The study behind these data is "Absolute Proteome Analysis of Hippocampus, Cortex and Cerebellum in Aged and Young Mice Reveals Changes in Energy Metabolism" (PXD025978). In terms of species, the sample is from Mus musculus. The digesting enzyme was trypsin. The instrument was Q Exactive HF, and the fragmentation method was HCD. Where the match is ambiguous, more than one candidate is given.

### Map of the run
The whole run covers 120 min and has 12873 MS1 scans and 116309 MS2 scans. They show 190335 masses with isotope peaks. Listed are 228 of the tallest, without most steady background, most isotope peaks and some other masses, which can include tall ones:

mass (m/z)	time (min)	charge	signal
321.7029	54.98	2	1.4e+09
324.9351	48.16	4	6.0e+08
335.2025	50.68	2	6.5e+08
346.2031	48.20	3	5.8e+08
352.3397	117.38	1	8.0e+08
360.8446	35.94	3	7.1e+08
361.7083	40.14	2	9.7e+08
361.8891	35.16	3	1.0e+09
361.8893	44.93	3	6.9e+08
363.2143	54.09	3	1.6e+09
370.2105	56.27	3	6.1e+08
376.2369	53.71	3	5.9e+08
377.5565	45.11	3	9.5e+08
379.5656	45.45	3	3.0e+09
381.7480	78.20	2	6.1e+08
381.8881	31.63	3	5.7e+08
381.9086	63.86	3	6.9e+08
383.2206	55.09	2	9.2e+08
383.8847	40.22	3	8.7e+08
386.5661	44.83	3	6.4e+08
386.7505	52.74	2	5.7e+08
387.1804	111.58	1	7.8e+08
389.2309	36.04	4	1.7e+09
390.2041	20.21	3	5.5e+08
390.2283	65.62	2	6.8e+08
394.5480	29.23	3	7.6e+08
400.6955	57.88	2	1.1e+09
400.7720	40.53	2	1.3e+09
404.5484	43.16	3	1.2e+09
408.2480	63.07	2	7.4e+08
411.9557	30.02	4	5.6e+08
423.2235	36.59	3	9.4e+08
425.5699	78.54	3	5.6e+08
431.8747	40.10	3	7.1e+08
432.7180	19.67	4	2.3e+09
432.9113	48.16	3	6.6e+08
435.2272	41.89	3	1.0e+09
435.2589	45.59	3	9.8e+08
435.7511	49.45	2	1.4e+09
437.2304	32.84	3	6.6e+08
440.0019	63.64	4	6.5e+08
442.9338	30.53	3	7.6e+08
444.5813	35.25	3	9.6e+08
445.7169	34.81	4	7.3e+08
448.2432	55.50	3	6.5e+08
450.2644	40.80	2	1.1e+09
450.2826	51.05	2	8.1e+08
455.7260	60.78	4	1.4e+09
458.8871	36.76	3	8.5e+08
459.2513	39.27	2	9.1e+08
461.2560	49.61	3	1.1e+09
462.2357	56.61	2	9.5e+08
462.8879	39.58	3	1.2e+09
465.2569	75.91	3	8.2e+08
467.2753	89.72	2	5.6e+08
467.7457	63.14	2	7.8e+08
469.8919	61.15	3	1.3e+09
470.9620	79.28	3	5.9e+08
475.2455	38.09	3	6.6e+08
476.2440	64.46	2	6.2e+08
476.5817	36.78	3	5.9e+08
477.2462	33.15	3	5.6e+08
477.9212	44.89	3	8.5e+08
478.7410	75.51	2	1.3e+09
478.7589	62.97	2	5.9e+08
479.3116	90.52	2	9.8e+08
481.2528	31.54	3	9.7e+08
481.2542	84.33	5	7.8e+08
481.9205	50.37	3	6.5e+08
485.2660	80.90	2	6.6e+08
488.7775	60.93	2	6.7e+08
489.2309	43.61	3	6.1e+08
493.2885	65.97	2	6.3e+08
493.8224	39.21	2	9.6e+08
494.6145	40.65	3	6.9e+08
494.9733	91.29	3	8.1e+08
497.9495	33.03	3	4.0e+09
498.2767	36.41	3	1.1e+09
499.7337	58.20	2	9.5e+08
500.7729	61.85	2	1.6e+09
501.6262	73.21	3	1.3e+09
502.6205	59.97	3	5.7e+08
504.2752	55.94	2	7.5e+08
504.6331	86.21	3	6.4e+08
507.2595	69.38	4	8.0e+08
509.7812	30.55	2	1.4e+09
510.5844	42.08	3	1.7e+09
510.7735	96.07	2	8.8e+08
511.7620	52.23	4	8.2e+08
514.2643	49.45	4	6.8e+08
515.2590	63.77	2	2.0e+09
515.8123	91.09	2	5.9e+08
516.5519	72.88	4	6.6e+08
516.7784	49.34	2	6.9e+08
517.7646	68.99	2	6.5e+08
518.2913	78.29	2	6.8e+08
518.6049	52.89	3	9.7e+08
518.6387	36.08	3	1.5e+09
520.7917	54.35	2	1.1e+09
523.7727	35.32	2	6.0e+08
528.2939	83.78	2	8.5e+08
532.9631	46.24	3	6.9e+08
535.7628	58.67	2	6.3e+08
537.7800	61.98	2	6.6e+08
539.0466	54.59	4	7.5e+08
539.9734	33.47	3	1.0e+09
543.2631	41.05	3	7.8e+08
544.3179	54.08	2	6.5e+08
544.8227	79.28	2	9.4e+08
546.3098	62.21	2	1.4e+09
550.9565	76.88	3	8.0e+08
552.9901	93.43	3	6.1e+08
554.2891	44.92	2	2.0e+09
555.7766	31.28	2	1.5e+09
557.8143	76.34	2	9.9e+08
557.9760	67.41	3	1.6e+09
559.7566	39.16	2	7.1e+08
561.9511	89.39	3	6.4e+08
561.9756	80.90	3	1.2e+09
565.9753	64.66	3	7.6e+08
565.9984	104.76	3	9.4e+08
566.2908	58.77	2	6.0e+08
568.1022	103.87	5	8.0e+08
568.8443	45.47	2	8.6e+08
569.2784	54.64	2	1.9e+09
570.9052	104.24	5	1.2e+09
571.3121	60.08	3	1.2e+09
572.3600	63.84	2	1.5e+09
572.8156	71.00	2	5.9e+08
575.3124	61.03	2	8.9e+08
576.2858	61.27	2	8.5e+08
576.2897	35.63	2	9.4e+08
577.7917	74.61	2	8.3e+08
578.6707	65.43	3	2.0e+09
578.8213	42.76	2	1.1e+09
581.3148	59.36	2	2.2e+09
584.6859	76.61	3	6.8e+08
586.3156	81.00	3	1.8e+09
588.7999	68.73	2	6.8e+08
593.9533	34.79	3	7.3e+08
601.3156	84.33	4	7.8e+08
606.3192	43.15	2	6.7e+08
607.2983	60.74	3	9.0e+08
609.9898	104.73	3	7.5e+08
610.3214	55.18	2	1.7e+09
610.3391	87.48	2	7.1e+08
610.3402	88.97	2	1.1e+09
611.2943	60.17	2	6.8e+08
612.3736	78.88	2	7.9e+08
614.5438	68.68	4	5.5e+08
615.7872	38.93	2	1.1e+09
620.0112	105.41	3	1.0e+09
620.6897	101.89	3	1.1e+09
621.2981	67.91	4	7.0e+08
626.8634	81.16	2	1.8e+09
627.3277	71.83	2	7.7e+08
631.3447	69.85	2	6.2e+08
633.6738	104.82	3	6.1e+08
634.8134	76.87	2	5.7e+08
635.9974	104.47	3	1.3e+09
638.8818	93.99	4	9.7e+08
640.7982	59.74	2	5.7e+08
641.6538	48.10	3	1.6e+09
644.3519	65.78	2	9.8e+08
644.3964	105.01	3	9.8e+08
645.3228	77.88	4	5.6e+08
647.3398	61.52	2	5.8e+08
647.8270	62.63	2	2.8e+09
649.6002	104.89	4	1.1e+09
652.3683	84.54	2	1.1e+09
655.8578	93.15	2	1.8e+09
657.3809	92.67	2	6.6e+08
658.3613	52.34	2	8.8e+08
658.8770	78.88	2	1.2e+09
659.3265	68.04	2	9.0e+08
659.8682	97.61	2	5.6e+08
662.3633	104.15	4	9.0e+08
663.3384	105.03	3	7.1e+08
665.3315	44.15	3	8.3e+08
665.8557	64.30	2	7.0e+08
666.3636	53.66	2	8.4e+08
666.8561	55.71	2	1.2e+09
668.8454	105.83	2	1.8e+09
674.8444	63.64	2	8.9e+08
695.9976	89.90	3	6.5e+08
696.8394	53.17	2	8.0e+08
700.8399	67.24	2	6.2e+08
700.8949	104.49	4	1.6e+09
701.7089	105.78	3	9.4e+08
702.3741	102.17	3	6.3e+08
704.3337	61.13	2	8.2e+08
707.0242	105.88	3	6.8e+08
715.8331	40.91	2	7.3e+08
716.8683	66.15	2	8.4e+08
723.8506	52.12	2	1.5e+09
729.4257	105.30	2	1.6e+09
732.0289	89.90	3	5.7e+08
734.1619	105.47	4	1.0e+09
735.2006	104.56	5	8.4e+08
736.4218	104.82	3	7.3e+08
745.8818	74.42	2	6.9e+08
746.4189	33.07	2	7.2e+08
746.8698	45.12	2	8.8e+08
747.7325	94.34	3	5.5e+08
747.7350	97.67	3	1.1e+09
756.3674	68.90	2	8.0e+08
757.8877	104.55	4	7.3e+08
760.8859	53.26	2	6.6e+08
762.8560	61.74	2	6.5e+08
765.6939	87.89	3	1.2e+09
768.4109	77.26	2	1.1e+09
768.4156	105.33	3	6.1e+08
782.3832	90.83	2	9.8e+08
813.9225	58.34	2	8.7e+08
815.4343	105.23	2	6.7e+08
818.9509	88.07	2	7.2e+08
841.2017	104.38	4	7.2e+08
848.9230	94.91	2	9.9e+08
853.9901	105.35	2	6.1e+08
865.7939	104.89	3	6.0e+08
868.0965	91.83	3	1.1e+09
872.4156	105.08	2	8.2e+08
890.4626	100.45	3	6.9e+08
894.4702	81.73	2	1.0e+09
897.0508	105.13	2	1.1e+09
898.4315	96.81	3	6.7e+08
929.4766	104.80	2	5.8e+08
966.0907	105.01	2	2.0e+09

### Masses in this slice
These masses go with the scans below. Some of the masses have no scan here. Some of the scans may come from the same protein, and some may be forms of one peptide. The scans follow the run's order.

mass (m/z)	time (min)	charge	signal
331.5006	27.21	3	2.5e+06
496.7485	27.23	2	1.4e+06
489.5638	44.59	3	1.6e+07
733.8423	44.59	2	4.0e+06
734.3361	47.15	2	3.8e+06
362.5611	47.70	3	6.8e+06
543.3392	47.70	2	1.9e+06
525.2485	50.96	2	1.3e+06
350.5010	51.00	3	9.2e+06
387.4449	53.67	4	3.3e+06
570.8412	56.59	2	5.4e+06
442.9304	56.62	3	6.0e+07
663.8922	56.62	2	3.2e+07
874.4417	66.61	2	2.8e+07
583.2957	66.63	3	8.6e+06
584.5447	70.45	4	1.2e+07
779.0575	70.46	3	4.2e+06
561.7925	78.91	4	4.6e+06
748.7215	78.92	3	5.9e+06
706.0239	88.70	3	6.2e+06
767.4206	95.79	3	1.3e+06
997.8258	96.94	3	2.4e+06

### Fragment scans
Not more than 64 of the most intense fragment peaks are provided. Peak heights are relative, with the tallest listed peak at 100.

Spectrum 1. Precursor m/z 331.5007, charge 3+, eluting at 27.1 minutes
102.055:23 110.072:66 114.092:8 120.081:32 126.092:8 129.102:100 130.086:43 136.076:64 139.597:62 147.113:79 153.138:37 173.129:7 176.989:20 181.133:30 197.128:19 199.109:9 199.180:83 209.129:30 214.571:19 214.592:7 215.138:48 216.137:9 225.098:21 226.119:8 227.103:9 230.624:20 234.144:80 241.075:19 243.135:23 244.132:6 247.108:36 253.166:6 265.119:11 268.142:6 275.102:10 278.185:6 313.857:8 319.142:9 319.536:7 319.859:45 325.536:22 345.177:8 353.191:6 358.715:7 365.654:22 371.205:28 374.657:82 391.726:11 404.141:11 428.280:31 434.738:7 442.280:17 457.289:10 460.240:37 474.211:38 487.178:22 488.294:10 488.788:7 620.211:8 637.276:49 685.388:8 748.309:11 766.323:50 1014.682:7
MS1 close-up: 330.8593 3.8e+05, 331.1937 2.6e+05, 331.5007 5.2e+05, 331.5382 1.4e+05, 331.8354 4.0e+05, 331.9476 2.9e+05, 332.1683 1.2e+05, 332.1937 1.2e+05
Peak identities: 147.113 -> y1+ | 234.144 -> y2+ | 371.205 -> y3+ | 474.211 -> y4+ | 637.276 -> y5+ | 319.142 -> y5++ | 766.323 -> y6+ | 129.102 -> y1-H2O+ | 130.086 -> y1-NH3+ | 216.137 -> y2-H2O+ | 353.191 -> y3-H2O+ | 748.309 -> y6-H2O+ | 374.657 -> y6-H2O++ | 199.180 -> a2+ | 215.138 -> IE-CO internal | 225.098 -> HS internal | 241.075 -> CH internal | 243.135 -> IE internal | 404.141 -> YCH internal | 102.055 -> immonium E | 110.072 -> immonium H | 136.076 -> immonium Y
Rank 1: LIEYCHSK
Reliability: 0.99
Not ruled out: none found

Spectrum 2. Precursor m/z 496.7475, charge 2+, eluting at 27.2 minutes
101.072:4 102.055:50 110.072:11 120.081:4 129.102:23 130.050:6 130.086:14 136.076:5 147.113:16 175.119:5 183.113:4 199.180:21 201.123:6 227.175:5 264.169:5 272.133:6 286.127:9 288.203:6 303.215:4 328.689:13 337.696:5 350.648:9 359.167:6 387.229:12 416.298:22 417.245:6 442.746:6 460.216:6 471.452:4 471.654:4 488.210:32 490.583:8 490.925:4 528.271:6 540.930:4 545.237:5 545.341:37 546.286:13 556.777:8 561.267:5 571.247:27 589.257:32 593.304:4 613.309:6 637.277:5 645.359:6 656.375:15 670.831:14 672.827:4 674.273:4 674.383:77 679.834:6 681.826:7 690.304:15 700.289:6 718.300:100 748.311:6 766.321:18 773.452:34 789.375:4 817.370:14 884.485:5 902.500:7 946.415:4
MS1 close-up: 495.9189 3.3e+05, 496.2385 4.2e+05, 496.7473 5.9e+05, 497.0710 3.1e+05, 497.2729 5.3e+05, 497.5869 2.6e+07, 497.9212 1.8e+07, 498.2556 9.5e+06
Same neutral mass as scan 1, in a different charge state and at about the same time. The peaks in common include that scan's y1+, y5+ and y6+.
Peak identities: 147.113 -> y1+ | 637.277 -> y5+ | 766.321 -> y6+ | 227.175 -> b2+ | 129.102 -> y1-H2O+ | 130.086 -> y1-NH3+ | 748.311 -> y6-H2O+ | 199.180 -> a2+ | 102.055 -> immonium E | 110.072 -> immonium H | 136.076 -> immonium Y
Rank 1: LIEYCHSK
Reliability: 0.90
Not ruled out: none found
Another precursor seems to contribute: RDSETEVEELRK/3 at m/z 497.59, with 303.215 -> y2+ | 359.167 -> b3+ | 416.298 -> y3+ | 488.210 -> b4+ | 545.341 -> y4+ | 589.257 -> b5+ | 674.383 -> y5+ | 718.300 -> b6+ | 773.452 -> y6+ | 817.370 -> b7+ | 902.500 -> y7+ | 946.415 -> b8+

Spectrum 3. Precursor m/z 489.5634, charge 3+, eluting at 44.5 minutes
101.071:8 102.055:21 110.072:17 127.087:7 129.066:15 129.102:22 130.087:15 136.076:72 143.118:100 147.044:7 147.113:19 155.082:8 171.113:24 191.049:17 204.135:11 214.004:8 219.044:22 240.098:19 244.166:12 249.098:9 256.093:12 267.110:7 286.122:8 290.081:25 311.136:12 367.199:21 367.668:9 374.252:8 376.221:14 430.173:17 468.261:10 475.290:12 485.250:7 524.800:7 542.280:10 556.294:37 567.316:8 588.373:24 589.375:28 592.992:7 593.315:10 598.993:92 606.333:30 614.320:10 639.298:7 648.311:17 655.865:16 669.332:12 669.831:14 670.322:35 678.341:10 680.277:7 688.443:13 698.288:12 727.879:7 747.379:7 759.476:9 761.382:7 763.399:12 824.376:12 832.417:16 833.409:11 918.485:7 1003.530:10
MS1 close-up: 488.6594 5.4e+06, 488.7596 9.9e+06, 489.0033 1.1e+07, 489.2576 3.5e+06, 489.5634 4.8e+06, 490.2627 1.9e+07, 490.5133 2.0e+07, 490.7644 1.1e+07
Peak identities: 147.113 -> y1+ | 204.135 -> y2+ | 367.199 -> y3+ | 567.316 -> y5+ | 670.322 -> y6+ | 267.110 -> b2+ | 430.173 -> b3+ | 698.288 -> b6+ | 129.102 -> y1-H2O+ | 130.087 -> y1-NH3+ | 249.098 -> b2-H2O+ | 680.277 -> b6-H2O+ | 102.055 -> a1+ | 110.072 -> immonium H | 136.076 -> immonium Y
Rank 1: EHYPNGVCTVYGK
Reliability: 0.99
Not ruled out: none found

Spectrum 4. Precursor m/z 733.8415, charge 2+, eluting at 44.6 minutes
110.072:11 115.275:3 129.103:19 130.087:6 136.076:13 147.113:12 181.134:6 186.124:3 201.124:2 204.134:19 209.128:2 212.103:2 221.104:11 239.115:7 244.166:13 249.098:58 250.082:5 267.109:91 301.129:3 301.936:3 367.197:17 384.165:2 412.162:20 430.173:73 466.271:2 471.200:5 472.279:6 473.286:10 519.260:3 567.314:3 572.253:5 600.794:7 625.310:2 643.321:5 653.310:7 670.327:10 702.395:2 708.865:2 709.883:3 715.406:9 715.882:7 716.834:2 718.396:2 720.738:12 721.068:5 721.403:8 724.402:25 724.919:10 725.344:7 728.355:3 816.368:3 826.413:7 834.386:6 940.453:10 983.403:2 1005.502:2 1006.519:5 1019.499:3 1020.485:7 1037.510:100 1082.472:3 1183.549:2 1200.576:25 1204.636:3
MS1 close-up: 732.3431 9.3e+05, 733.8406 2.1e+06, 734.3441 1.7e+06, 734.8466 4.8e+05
Same neutral mass as scan 3, at another charge and at about the same time. Recurring here: scan 3's b2+, b3+, y1+, y2+, y3+, y5+ and y6+.
Peak identities: 147.113 -> y1+ | 204.134 -> y2+ | 367.197 -> y3+ | 466.271 -> y4+ | 567.314 -> y5+ | 670.327 -> y6+ | 826.413 -> y8+ | 940.453 -> y9+ | 1037.510 -> y10+ | 519.260 -> y10++ | 1200.576 -> y11+ | 600.794 -> y11++ | 267.109 -> b2+ | 430.173 -> b3+ | 129.103 -> y1-H2O+ | 130.087 -> y1-NH3+ | 186.124 -> y2-H2O+ | 1019.499 -> y10-H2O+ | 1020.485 -> y10-NH3+ | 1183.549 -> y11-NH3+ | 249.098 -> b2-H2O+ | 412.162 -> b3-H2O+ | 983.403 -> b9-H2O+ | 1082.472 -> b10-H2O+ | 239.115 -> a2+ | 201.124 -> TV internal | 212.103 -> PN internal | 301.129 -> HY internal | 471.200 -> PNGVC internal | 572.253 -> PNGVCT internal | 110.072 -> immonium H | 136.076 -> immonium Y
Rank 1: EHYPNGVCTVYGK
Reliability: 0.99
Not ruled out: none found

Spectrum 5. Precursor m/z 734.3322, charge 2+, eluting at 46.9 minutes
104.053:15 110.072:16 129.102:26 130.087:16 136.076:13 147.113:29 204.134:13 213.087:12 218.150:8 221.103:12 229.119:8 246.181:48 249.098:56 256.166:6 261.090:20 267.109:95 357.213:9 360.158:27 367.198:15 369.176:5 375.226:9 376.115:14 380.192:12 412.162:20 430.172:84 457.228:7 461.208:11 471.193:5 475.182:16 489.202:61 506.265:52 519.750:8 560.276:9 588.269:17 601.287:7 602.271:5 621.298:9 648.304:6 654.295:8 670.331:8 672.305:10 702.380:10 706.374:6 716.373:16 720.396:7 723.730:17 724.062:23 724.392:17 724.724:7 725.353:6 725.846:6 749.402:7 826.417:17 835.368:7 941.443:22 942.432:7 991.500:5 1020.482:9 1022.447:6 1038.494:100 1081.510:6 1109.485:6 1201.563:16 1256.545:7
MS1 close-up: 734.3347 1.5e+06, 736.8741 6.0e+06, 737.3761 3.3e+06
Compared with scan 4, this peptide measures about 0.98 Da heavier. Shared peaks include that scan's b2+, b3+, y1+, y2+, y3+, y6+ and y8+. Moved by the same mass, divided by the ion's charge: scan 4's y9+ to 941.443, y10+ to 1038.494, y10++ to 519.750, y11+ to 1201.563, y11++ to 601.287.
Peak identities: 147.113 -> y1+ | 204.134 -> y2+ | 367.198 -> y3+ | 670.331 -> y6+ | 826.417 -> y8+ | 941.443 -> y9+ | 1038.494 -> y10+ | 519.750 -> y10++ | 1201.563 -> y11+ | 601.287 -> y11++ | 267.109 -> b2+ | 430.172 -> b3+ | 129.102 -> y1-H2O+ | 130.087 -> y1-NH3+ | 1020.482 -> y10-H2O+ | 249.098 -> b2-H2O+ | 412.162 -> b3-H2O+ | 213.087 -> PN(deam) internal | 369.176 -> PN(deam)GV internal | 110.072 -> immonium H | 136.076 -> immonium Y
Rank 1: EHYPN(deam)GVCTVYGK
Reliability: 0.99
Not ruled out: none found

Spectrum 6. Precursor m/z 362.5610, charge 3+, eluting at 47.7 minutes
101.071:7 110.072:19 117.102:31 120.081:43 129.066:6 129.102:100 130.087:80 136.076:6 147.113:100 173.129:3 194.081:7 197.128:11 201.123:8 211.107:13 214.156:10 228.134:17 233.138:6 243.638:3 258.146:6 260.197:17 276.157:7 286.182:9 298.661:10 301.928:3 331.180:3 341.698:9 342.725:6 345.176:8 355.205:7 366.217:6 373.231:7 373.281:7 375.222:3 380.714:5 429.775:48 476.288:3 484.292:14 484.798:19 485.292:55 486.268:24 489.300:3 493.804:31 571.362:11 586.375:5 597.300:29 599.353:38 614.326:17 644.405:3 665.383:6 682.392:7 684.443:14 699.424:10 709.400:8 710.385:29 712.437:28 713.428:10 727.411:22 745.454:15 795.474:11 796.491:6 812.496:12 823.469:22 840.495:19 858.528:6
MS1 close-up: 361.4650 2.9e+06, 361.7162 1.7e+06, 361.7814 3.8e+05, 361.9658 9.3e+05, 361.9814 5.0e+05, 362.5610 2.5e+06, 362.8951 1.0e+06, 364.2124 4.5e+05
Peak identities: 147.113 -> y1+ | 260.197 -> y2+ | 373.281 -> y3+ | 644.405 -> y5+ | 745.454 -> y6+ | 373.231 -> y6++ | 858.528 -> y7+ | 429.775 -> y7++ | 493.804 -> y8++ | 228.134 -> b2+ | 129.102 -> y1-H2O+ | 130.087 -> y1-NH3+ | 484.798 -> y8-H2O++ | 485.292 -> y8-NH3++ | 211.107 -> b2-NH3+ | 486.268 -> LTRD internal | 101.071 -> immonium Q
Rank 1: VQLTRDIIK
Reliability: 0.99
Not ruled out: none found

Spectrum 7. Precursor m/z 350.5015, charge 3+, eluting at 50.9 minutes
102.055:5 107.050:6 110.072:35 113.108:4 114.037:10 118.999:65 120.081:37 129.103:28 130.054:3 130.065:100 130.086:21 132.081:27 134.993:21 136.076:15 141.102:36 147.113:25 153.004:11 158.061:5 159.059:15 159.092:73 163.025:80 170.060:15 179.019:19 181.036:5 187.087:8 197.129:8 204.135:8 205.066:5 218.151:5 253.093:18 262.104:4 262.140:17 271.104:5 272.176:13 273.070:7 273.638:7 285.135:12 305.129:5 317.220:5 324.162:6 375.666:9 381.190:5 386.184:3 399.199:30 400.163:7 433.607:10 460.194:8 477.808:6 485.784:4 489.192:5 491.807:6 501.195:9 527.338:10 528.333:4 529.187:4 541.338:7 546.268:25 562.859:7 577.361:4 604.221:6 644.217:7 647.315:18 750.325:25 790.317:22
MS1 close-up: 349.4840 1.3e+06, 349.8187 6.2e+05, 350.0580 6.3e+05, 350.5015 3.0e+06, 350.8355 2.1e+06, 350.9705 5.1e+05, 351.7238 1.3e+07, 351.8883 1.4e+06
Peak identities: 147.113 -> y1+ | 262.140 -> y2+ | 399.199 -> y3+ | 546.268 -> y4+ | 273.638 -> y4++ | 647.315 -> y5+ | 324.162 -> y5++ | 750.325 -> y6+ | 375.666 -> y6++ | 129.103 -> y1-H2O+ | 130.086 -> y1-NH3+ | 381.190 -> y3-H2O+ | 460.194 -> y7-NH3++ | 272.176 -> a2+ | 386.184 -> TFH internal | 400.163 -> FHD internal | 489.192 -> CTFH internal | 110.072 -> immonium H | 120.081 -> immonium F | 159.092 -> immonium W
Rank 1: LWCTFHDK
Reliability: 0.99
Not ruled out: none found

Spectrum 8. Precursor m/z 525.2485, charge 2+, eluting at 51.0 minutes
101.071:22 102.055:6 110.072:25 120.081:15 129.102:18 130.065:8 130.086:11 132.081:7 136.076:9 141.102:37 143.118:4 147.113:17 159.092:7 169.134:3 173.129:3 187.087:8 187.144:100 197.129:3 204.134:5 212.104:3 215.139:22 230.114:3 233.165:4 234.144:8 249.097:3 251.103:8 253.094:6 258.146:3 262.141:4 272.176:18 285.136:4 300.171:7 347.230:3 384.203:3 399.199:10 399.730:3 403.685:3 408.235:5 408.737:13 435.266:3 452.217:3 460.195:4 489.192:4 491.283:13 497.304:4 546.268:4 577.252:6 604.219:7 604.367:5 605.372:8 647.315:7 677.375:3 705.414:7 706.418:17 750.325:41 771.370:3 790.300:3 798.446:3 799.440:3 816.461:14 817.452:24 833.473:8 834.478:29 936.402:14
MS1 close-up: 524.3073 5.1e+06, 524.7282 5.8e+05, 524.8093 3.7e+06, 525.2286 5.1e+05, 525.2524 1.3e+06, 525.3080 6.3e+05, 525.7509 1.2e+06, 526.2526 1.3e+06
The same neutral mass as scan 7, in a different charge state and at about the same time. Recurring here: scan 7's y1+, y2+, y3+, y4+, y5+ and y6+.
Peak identities: 147.113 -> y1+ | 262.141 -> y2+ | 399.199 -> y3+ | 546.268 -> y4+ | 647.315 -> y5+ | 750.325 -> y6+ | 936.402 -> y7+ | 300.171 -> b2+ | 129.102 -> y1-H2O+ | 130.086 -> y1-NH3+ | 460.195 -> y7-NH3++ | 272.176 -> a2+ | 489.192 -> CTFH internal | 110.072 -> immonium H | 120.081 -> immonium F | 159.092 -> immonium W
Rank 1: LWCTFHDK
Reliability: 0.99
Not ruled out: none found
Another precursor seems to contribute: TIQTLGSLSK/2 at m/z 524.31, with 215.139 -> b2+ | 234.144 -> y2+ | 347.230 -> y3+ | 491.283 -> y5+ | 604.367 -> y6+ | 705.414 -> y7+ | 833.473 -> y8+

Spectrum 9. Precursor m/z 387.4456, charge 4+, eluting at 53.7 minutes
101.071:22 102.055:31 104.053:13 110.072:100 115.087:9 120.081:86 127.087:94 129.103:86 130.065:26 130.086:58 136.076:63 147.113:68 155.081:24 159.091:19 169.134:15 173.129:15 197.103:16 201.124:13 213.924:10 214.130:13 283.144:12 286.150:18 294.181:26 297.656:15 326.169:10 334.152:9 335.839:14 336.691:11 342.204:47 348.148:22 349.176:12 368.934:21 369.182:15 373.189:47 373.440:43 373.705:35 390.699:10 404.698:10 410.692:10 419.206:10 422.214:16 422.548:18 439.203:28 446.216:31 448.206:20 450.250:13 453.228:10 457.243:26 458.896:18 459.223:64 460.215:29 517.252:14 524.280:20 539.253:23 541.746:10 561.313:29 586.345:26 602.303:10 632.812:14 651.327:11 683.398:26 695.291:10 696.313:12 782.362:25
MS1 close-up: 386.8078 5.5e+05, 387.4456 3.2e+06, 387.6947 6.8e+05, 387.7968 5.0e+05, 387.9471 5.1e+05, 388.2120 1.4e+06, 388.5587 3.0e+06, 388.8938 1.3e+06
Peak identities: 147.113 -> y1+ | 294.181 -> y2+ | 457.243 -> y3+ | 297.656 -> y4++ | 651.327 -> y5+ | 326.169 -> y5++ | 419.206 -> y6++ | 632.812 -> y10++ | 422.214 -> y10+++ | 373.189 -> y12++++ | 155.081 -> b2+ | 283.144 -> b3+ | 129.103 -> y1-H2O+ | 130.086 -> y1-NH3+ | 410.692 -> y6-NH3++ | 127.087 -> a2+ | 101.071 -> immonium Q | 110.072 -> immonium H | 120.081 -> immonium F | 136.076 -> immonium Y | 159.091 -> immonium W | 373.440 -> y12++++ iso1 | 422.548 -> y10+++ iso1
Rank 1: GPQGVRDWGHYFK
Reliability: 0.99
Not ruled out: none found

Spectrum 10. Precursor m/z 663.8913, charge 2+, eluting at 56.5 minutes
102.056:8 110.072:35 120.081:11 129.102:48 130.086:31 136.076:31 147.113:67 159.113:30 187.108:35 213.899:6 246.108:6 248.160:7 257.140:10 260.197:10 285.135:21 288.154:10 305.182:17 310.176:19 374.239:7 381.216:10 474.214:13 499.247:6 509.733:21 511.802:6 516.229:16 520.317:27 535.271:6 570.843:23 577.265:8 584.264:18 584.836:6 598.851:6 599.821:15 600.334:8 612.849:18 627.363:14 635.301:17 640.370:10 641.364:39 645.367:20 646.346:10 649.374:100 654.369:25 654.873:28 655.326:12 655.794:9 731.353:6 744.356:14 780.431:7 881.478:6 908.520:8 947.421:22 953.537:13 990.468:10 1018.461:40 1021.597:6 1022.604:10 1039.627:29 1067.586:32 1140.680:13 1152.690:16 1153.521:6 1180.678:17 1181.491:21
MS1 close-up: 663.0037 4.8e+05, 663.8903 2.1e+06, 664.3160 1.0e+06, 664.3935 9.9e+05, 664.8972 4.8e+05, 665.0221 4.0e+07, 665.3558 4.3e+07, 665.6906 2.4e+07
Peak identities: 147.113 -> y1+ | 260.197 -> y2+ | 374.239 -> y3+ | 1039.627 -> y9+ | 520.317 -> y9++ | 1140.680 -> y10+ | 570.843 -> y10++ | 187.108 -> b2+ | 288.154 -> b3+ | 640.370 -> b6+ | 953.537 -> b9+ | 1067.586 -> b10+ | 1180.678 -> b11+ | 129.102 -> y1-H2O+ | 130.086 -> y1-NH3+ | 1022.604 -> y9-NH3+ | 511.802 -> y9-NH3++ | 159.113 -> a2+ | 102.056 -> immonium E
Rank 1: SVTPVRIAENLK
Reliability: 0.99
Not ruled out: none found

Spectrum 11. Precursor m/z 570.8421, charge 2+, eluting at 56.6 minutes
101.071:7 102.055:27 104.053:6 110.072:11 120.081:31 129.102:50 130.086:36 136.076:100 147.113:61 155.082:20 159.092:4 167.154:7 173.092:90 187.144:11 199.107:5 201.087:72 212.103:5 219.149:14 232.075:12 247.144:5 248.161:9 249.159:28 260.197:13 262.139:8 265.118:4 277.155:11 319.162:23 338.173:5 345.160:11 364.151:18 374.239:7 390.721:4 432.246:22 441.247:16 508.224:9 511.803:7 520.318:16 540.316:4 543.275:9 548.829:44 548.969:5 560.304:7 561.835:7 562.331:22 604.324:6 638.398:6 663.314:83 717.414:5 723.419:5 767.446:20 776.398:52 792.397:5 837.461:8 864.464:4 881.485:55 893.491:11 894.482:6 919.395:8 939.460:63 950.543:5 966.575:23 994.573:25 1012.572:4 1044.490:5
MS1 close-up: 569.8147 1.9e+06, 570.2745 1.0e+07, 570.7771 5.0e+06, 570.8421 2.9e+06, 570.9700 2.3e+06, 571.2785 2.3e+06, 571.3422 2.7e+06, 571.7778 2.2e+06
Relative to scan 10, this peptide measures about 186.10 Da lighter. Recurring here: scan 10's y1+, y2+, y3+ and y9++. Moved by the same mass: that scan's b9+ to 767.446 (b7+ here), b10+ to 881.485 (b8+ here), b11+ to 994.573 (b9+ here).
Peak identities: 147.113 -> y1+ | 260.197 -> y2+ | 374.239 -> y3+ | 520.318 -> y9++ | 199.107 -> b2+ | 638.398 -> b6+ | 767.446 -> b7+ | 881.485 -> b8+ | 441.247 -> b8++ | 994.573 -> b9+ | 129.102 -> y1-H2O+ | 130.086 -> y1-NH3+ | 511.803 -> y9-NH3++ | 864.464 -> b8-NH3+ | 432.246 -> b8-H2O++ | 966.575 -> a9+ | 561.835 -> precursor-H2O++ | 562.331 -> precursor-NH3++ | 102.055 -> immonium E
Rank 1: TPVRIAENLK
Reliability: 0.99
Not ruled out: none found

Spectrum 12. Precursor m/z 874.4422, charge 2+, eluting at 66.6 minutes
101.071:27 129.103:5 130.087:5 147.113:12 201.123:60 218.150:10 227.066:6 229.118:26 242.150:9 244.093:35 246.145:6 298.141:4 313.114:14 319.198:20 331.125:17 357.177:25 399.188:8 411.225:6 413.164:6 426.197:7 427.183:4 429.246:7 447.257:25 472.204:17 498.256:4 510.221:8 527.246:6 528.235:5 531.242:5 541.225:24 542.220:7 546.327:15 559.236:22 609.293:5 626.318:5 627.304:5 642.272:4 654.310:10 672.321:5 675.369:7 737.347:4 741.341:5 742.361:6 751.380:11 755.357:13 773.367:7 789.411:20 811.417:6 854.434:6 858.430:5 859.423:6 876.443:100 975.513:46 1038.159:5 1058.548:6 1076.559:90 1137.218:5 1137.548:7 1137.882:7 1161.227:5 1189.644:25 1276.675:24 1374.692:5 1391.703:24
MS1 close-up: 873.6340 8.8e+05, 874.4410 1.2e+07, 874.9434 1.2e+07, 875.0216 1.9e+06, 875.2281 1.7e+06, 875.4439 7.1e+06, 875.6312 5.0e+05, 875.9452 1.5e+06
Peak identities: 147.113 -> y1+ | 218.150 -> y2+ | 319.198 -> y3+ | 447.257 -> y4+ | 546.327 -> y5+ | 675.369 -> y6+ | 789.411 -> y7+ | 876.443 -> y8+ | 975.513 -> y9+ | 1076.559 -> y10+ | 1189.644 -> y11+ | 1276.675 -> y12+ | 1391.703 -> y13+ | 229.118 -> b2+ | 357.177 -> b3+ | 472.204 -> b4+ | 559.236 -> b5+ | 672.321 -> b6+ | 773.367 -> b7+ | 129.103 -> y1-H2O+ | 130.087 -> y1-NH3+ | 429.246 -> y4-H2O+ | 858.430 -> y8-H2O+ | 859.423 -> y8-NH3+ | 1058.548 -> y10-H2O+ | 751.380 -> y14-H2O++ | 541.225 -> b5-H2O+ | 654.310 -> b6-H2O+ | 755.357 -> b7-H2O+ | 854.434 -> b8-H2O+ | 201.123 -> a2+ | 531.242 -> a5+ | 242.150 -> IQ internal | 244.093 -> QD internal | 313.114 -> QDS-H2O internal | 331.125 -> QDS internal | 101.071 -> immonium Q
Rank 1: DIQDSLTVSNEVQTAK
Reliability: 0.99
Not ruled out: none found

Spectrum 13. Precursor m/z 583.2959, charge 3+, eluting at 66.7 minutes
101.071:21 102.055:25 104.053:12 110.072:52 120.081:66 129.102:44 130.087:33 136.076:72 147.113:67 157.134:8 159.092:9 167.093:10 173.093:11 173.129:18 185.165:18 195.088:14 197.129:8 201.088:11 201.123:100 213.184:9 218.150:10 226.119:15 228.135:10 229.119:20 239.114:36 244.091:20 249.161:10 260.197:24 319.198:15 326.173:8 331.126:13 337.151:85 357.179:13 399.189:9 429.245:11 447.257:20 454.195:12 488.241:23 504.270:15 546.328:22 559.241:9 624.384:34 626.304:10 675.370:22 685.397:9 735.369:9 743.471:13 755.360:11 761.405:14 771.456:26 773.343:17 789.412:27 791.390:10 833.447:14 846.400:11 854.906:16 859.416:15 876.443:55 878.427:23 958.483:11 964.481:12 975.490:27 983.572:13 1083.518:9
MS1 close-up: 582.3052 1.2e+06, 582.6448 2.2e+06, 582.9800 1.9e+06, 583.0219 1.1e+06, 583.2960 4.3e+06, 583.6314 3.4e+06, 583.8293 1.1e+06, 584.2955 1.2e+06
Same neutral mass as scan 12, in a different charge state and at about the same time. Shared peaks include scan 12's y1+, y2+, y3+, y4+, y5+, y6+, y7+ and y8+.
Peak identities: 147.113 -> y1+ | 218.150 -> y2+ | 319.198 -> y3+ | 447.257 -> y4+ | 546.328 -> y5+ | 675.370 -> y6+ | 789.412 -> y7+ | 876.443 -> y8+ | 229.119 -> b2+ | 357.179 -> b3+ | 559.241 -> b5+ | 129.102 -> y1-H2O+ | 130.087 -> y1-NH3+ | 429.245 -> y4-H2O+ | 859.416 -> y8-NH3+ | 958.483 -> y9-NH3+ | 454.195 -> b4-H2O+ | 755.360 -> b7-H2O+ | 201.123 -> a2+ | 331.126 -> QDS internal | 101.071 -> immonium Q | 102.055 -> immonium E
Rank 1: DIQDSLTVSNEVQTAK
Reliability: 0.99
Not ruled out: none found

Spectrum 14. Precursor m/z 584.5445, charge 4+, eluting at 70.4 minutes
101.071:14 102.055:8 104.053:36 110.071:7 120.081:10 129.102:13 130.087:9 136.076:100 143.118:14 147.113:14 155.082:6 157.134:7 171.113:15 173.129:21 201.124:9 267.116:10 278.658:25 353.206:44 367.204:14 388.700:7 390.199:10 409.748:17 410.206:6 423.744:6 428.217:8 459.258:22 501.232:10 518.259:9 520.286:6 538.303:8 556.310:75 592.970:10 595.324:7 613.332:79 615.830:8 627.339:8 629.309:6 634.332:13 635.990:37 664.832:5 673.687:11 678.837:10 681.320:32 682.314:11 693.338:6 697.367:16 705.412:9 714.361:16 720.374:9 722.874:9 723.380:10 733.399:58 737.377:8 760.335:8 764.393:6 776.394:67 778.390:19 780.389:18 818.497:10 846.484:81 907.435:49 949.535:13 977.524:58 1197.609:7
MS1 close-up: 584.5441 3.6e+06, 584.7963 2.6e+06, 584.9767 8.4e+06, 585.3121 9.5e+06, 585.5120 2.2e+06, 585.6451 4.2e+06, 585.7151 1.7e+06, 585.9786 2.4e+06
Peak identities: 147.113 -> y1+ | 390.199 -> y3+ | 518.259 -> y4+ | 681.320 -> y5+ | 780.389 -> y6+ | 171.113 -> b2+ | 627.339 -> b11++ | 678.837 -> b12++ | 714.361 -> b13++ | 778.390 -> b14++ | 129.102 -> y1-H2O+ | 130.087 -> y1-NH3+ | 501.232 -> y4-NH3+ | 143.118 -> a2+ | 101.071 -> immonium Q | 102.055 -> immonium E | 110.071 -> immonium H | 136.076 -> immonium Y
Rank 1: VAIDLGYRHIDCAQVYQNEK
Reliability: 0.90
Not ruled out: none found

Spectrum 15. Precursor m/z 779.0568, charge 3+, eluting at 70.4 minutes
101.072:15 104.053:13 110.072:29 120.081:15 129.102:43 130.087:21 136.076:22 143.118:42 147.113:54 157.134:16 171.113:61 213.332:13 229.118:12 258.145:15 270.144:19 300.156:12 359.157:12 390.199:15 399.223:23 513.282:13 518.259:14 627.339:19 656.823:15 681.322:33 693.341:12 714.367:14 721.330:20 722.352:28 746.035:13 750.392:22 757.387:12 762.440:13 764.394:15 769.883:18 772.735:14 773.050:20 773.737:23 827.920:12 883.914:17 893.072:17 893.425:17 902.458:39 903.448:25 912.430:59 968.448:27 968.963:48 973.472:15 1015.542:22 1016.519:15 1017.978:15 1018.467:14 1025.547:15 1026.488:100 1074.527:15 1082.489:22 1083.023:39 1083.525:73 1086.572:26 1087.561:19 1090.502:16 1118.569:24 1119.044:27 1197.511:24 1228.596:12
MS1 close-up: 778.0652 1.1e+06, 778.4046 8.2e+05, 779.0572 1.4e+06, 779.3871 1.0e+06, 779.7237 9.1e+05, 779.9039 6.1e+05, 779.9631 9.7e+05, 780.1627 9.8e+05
Same neutral mass as scan 14, at another charge and at about the same time. The peaks in common include scan 14's b2+, b11++, b13++, y1+, y3+, y4+ and y5+.
Peak identities: 147.113 -> y1+ | 390.199 -> y3+ | 518.259 -> y4+ | 681.322 -> y5+ | 1082.489 -> y9+ | 1197.511 -> y10+ | 883.914 -> y14++ | 912.430 -> y15++ | 968.963 -> y16++ | 1026.488 -> y17++ | 1083.023 -> y18++ | 722.352 -> y18+++ | 746.035 -> y19+++ | 171.113 -> b2+ | 399.223 -> b4+ | 1025.547 -> b9+ | 513.282 -> b9++ | 627.339 -> b11++ | 714.367 -> b13++ | 827.920 -> b15++ | 973.472 -> b17++ | 129.102 -> y1-H2O+ | 130.087 -> y1-NH3+ | 258.145 -> y2-H2O+ | 1017.978 -> y17-NH3++ | 1074.527 -> y18-NH3++ | 769.883 -> b14-NH3++ | 143.118 -> a2+ | 773.050 -> precursor-H2O+++ | 229.118 -> ID internal | 300.156 -> AID internal | 101.072 -> immonium Q | 110.072 -> immonium H | 136.076 -> immonium Y | 1083.525 -> y18++ iso1
Rank 1: VAIDLGYRHIDCAQVYQNEK
Reliability: 0.99
Not ruled out: none found

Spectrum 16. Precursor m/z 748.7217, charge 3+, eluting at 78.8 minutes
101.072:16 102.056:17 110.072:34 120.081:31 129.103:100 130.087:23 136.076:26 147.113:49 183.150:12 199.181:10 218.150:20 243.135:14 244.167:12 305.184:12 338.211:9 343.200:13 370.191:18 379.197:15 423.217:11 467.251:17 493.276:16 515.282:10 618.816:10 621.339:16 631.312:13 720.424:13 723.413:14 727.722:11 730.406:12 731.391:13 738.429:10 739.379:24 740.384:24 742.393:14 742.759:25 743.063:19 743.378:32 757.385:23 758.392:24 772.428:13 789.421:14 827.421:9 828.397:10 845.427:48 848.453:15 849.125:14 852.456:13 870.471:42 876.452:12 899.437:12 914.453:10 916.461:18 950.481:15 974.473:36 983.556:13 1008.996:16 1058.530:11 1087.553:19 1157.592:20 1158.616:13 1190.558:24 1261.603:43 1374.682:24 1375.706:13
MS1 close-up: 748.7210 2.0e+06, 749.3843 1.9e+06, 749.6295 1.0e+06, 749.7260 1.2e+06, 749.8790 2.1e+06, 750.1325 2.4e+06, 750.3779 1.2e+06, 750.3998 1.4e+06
Peak identities: 147.113 -> y1+ | 218.150 -> y2+ | 493.276 -> y4+ | 621.339 -> y5+ | 758.392 -> y6+ | 845.427 -> y7+ | 423.217 -> y7++ | 974.473 -> y8+ | 1087.553 -> y9+ | 1190.558 -> y10+ | 1261.603 -> y11+ | 631.312 -> y11++ | 1374.682 -> y12+ | 1008.996 -> y18++ | 1058.530 -> y19++ | 343.200 -> b3+ | 757.385 -> b7+ | 379.197 -> b7++ | 870.471 -> b8+ | 983.556 -> b9+ | 1157.592 -> b11+ | 876.452 -> b16++ | 129.103 -> y1-H2O+ | 130.087 -> y1-NH3+ | 827.421 -> y7-H2O+ | 828.397 -> y7-NH3+ | 914.453 -> y16-NH3++ | 739.379 -> b7-H2O+ | 370.191 -> b7-H2O++ | 852.456 -> b8-H2O+ | 243.135 -> IE internal | 101.072 -> immonium Q | 102.056 -> immonium E | 110.072 -> immonium H | 120.081 -> immonium F
Rank 1: KVDGQQTIIACIESHQFQAK
Reliability: 0.99
Not ruled out: none found

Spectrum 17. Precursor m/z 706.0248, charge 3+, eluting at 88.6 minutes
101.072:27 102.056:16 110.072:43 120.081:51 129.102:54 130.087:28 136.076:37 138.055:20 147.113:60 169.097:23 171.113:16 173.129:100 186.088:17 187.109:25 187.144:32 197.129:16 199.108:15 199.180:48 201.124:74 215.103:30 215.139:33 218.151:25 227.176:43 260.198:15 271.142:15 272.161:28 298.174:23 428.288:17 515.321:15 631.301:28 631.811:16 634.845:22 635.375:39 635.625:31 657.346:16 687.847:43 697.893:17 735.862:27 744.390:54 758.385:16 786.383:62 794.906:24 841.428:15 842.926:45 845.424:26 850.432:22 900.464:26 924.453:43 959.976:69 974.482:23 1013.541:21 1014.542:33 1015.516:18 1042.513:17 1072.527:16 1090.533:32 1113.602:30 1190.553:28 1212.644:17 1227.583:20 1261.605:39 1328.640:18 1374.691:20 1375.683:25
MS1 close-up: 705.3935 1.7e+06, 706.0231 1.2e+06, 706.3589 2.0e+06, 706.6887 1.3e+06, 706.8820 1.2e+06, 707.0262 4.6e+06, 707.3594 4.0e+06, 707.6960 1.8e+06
Relative to scan 16, the neutral mass is about 128.09 Da lighter. Shared peaks include scan 16's y2+, y6+, y7+, y8+, y10+, y11+, y11++ and y12+. Shifted by that mass: scan 16's b3+ to 215.103 (b2+ here).
Peak identities: 147.113 -> y1+ | 218.151 -> y2+ | 758.385 -> y6+ | 845.424 -> y7+ | 974.482 -> y8+ | 1190.553 -> y10+ | 1261.605 -> y11+ | 631.301 -> y11++ | 1374.691 -> y12+ | 687.847 -> y12++ | 744.390 -> y13++ | 794.906 -> y14++ | 215.103 -> b2+ | 129.102 -> y1-H2O+ | 130.087 -> y1-NH3+ | 201.124 -> y2-NH3+ | 850.432 -> y15-NH3++ | 187.109 -> a2+ | 101.072 -> immonium Q | 102.056 -> immonium E | 110.072 -> immonium H | 120.081 -> immonium F | 1375.683 -> y12+ iso1
Rank 1: VDGQQTIIACIESHQFQAK
Reliability: 0.99
Not ruled out: none found

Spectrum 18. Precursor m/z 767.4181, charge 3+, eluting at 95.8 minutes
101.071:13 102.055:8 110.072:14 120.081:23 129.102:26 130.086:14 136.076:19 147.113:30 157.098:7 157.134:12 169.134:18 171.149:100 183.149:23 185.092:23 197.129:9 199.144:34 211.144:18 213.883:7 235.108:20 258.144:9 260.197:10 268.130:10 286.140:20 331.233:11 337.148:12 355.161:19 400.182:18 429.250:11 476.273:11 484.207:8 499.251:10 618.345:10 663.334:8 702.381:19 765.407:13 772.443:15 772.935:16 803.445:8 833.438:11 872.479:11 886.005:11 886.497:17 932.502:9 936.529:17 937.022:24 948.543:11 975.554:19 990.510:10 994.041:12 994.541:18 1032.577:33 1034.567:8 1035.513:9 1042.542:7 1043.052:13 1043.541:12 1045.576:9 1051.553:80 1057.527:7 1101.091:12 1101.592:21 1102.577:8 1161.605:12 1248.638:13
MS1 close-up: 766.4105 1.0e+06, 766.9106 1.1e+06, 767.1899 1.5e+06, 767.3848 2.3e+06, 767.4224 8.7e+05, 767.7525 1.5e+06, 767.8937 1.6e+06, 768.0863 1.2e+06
Peak identities: 147.113 -> y1+ | 260.197 -> y2+ | 331.233 -> y3+ | 803.445 -> y7+ | 932.502 -> y8+ | 1045.576 -> y9+ | 772.443 -> y13++ | 886.005 -> y15++ | 936.529 -> y16++ | 994.041 -> y17++ | 1051.553 -> y18++ | 1101.091 -> y19++ | 199.144 -> b2+ | 129.102 -> y1-H2O+ | 130.086 -> y1-NH3+ | 1042.542 -> y18-H2O++ | 1043.052 -> y18-NH3++ | 499.251 -> b9-NH3++ | 171.149 -> a2+ | 101.071 -> immonium Q | 102.055 -> immonium E | 994.541 -> y17++ iso1 | 1101.592 -> y19++ iso1
Rank 1: VVDDTNITRLQLETEIEALK
Reliability: 0.99
Not ruled out: none found

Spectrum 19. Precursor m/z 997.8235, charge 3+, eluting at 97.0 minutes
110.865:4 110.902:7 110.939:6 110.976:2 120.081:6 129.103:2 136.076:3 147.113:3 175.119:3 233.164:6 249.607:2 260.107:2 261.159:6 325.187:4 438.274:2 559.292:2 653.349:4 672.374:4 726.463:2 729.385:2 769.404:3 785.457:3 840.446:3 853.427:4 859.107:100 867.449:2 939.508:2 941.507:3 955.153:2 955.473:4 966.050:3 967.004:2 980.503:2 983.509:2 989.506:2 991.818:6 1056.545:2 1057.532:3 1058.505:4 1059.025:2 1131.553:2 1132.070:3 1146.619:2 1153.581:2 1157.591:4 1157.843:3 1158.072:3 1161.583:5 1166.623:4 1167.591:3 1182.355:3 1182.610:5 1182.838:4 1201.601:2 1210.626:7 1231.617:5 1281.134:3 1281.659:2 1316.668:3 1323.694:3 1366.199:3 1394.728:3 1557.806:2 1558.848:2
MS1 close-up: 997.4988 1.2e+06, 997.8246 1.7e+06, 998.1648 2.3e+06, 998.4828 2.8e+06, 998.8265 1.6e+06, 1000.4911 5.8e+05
Peak identities: 175.119 -> y1+ | 653.349 -> y11++ | 967.004 -> y17++ | 1161.583 -> y20++ | 1058.505 -> b18++ | 991.818 -> precursor-H2O+++ | 136.076 -> immonium Y
Rank 1: EATDPRPYEAENAIESWRTSVETALR
Reliability: 0.60
Not ruled out: none found

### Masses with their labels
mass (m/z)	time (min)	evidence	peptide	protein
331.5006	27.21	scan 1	LIEYCHSK	Akr1b1
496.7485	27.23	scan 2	LIEYCHSK	Akr1b1
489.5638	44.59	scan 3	EHYPNGVCTVYGK	Capza2
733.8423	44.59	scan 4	EHYPNGVCTVYGK	Capza2
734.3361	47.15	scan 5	EHYPN(deam)GVCTVYGK	Capza2
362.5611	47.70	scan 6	VQLTRDIIK	Syt11
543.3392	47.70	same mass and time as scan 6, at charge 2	VQLTRDIIK	Syt11
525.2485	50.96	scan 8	LWCTFHDK	Akr1b1
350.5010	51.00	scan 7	LWCTFHDK	Akr1b1
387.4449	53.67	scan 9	GPQGVRDWGHYFK	Krt18 (or a close relative)
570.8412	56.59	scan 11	TPVRIAENLK	Akr1b1
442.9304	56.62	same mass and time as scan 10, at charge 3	SVTPVRIAENLK	Akr1b1
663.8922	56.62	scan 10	SVTPVRIAENLK	Akr1b1
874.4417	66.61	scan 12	DIQDSLTVSNEVQTAK	Capza2
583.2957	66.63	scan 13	DIQDSLTVSNEVQTAK	Capza2
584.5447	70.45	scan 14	VAIDLGYRHIDCAQVYQNEK	Akr1b1
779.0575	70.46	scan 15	VAIDLGYRHIDCAQVYQNEK	Akr1b1
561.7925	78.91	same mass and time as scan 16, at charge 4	KVDGQQTIIACIESHQFQAK	Capza2
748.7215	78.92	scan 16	KVDGQQTIIACIESHQFQAK	Capza2
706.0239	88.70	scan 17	VDGQQTIIACIESHQFQAK	Capza2
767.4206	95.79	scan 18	VVDDTNITRLQLETEIEALK	Krt18 (or a close relative)
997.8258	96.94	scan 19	EATDPRPYEAENAIESWRTSVETALR (uncertain)	Capza2, if the peptide is right

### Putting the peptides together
- Scans 1, 2, 7, 8, 10, 11, 14 and 15: 5 peptides of Aldo-keto reductase family 1 member B1 (Akr1b1, P45376). These scans cover residues 34-53, 79-86, 196-203 and 264-275 of its 316 residues.
- Scans 3, 4, 5, 12, 13, 16 and 17: 4 peptides of F-actin-capping protein subunit alpha-2 (Capza2, P47754). These scans cover residues 134-166 and 211-226 of its 286 residues. Scan 19 may belong here too.
- Scans 9 and 18: 2 peptides of Keratin, type I cytoskeletal 18 (Krt18, P05784). These scans cover residues 112-124 and 181-200 of its 423 residues.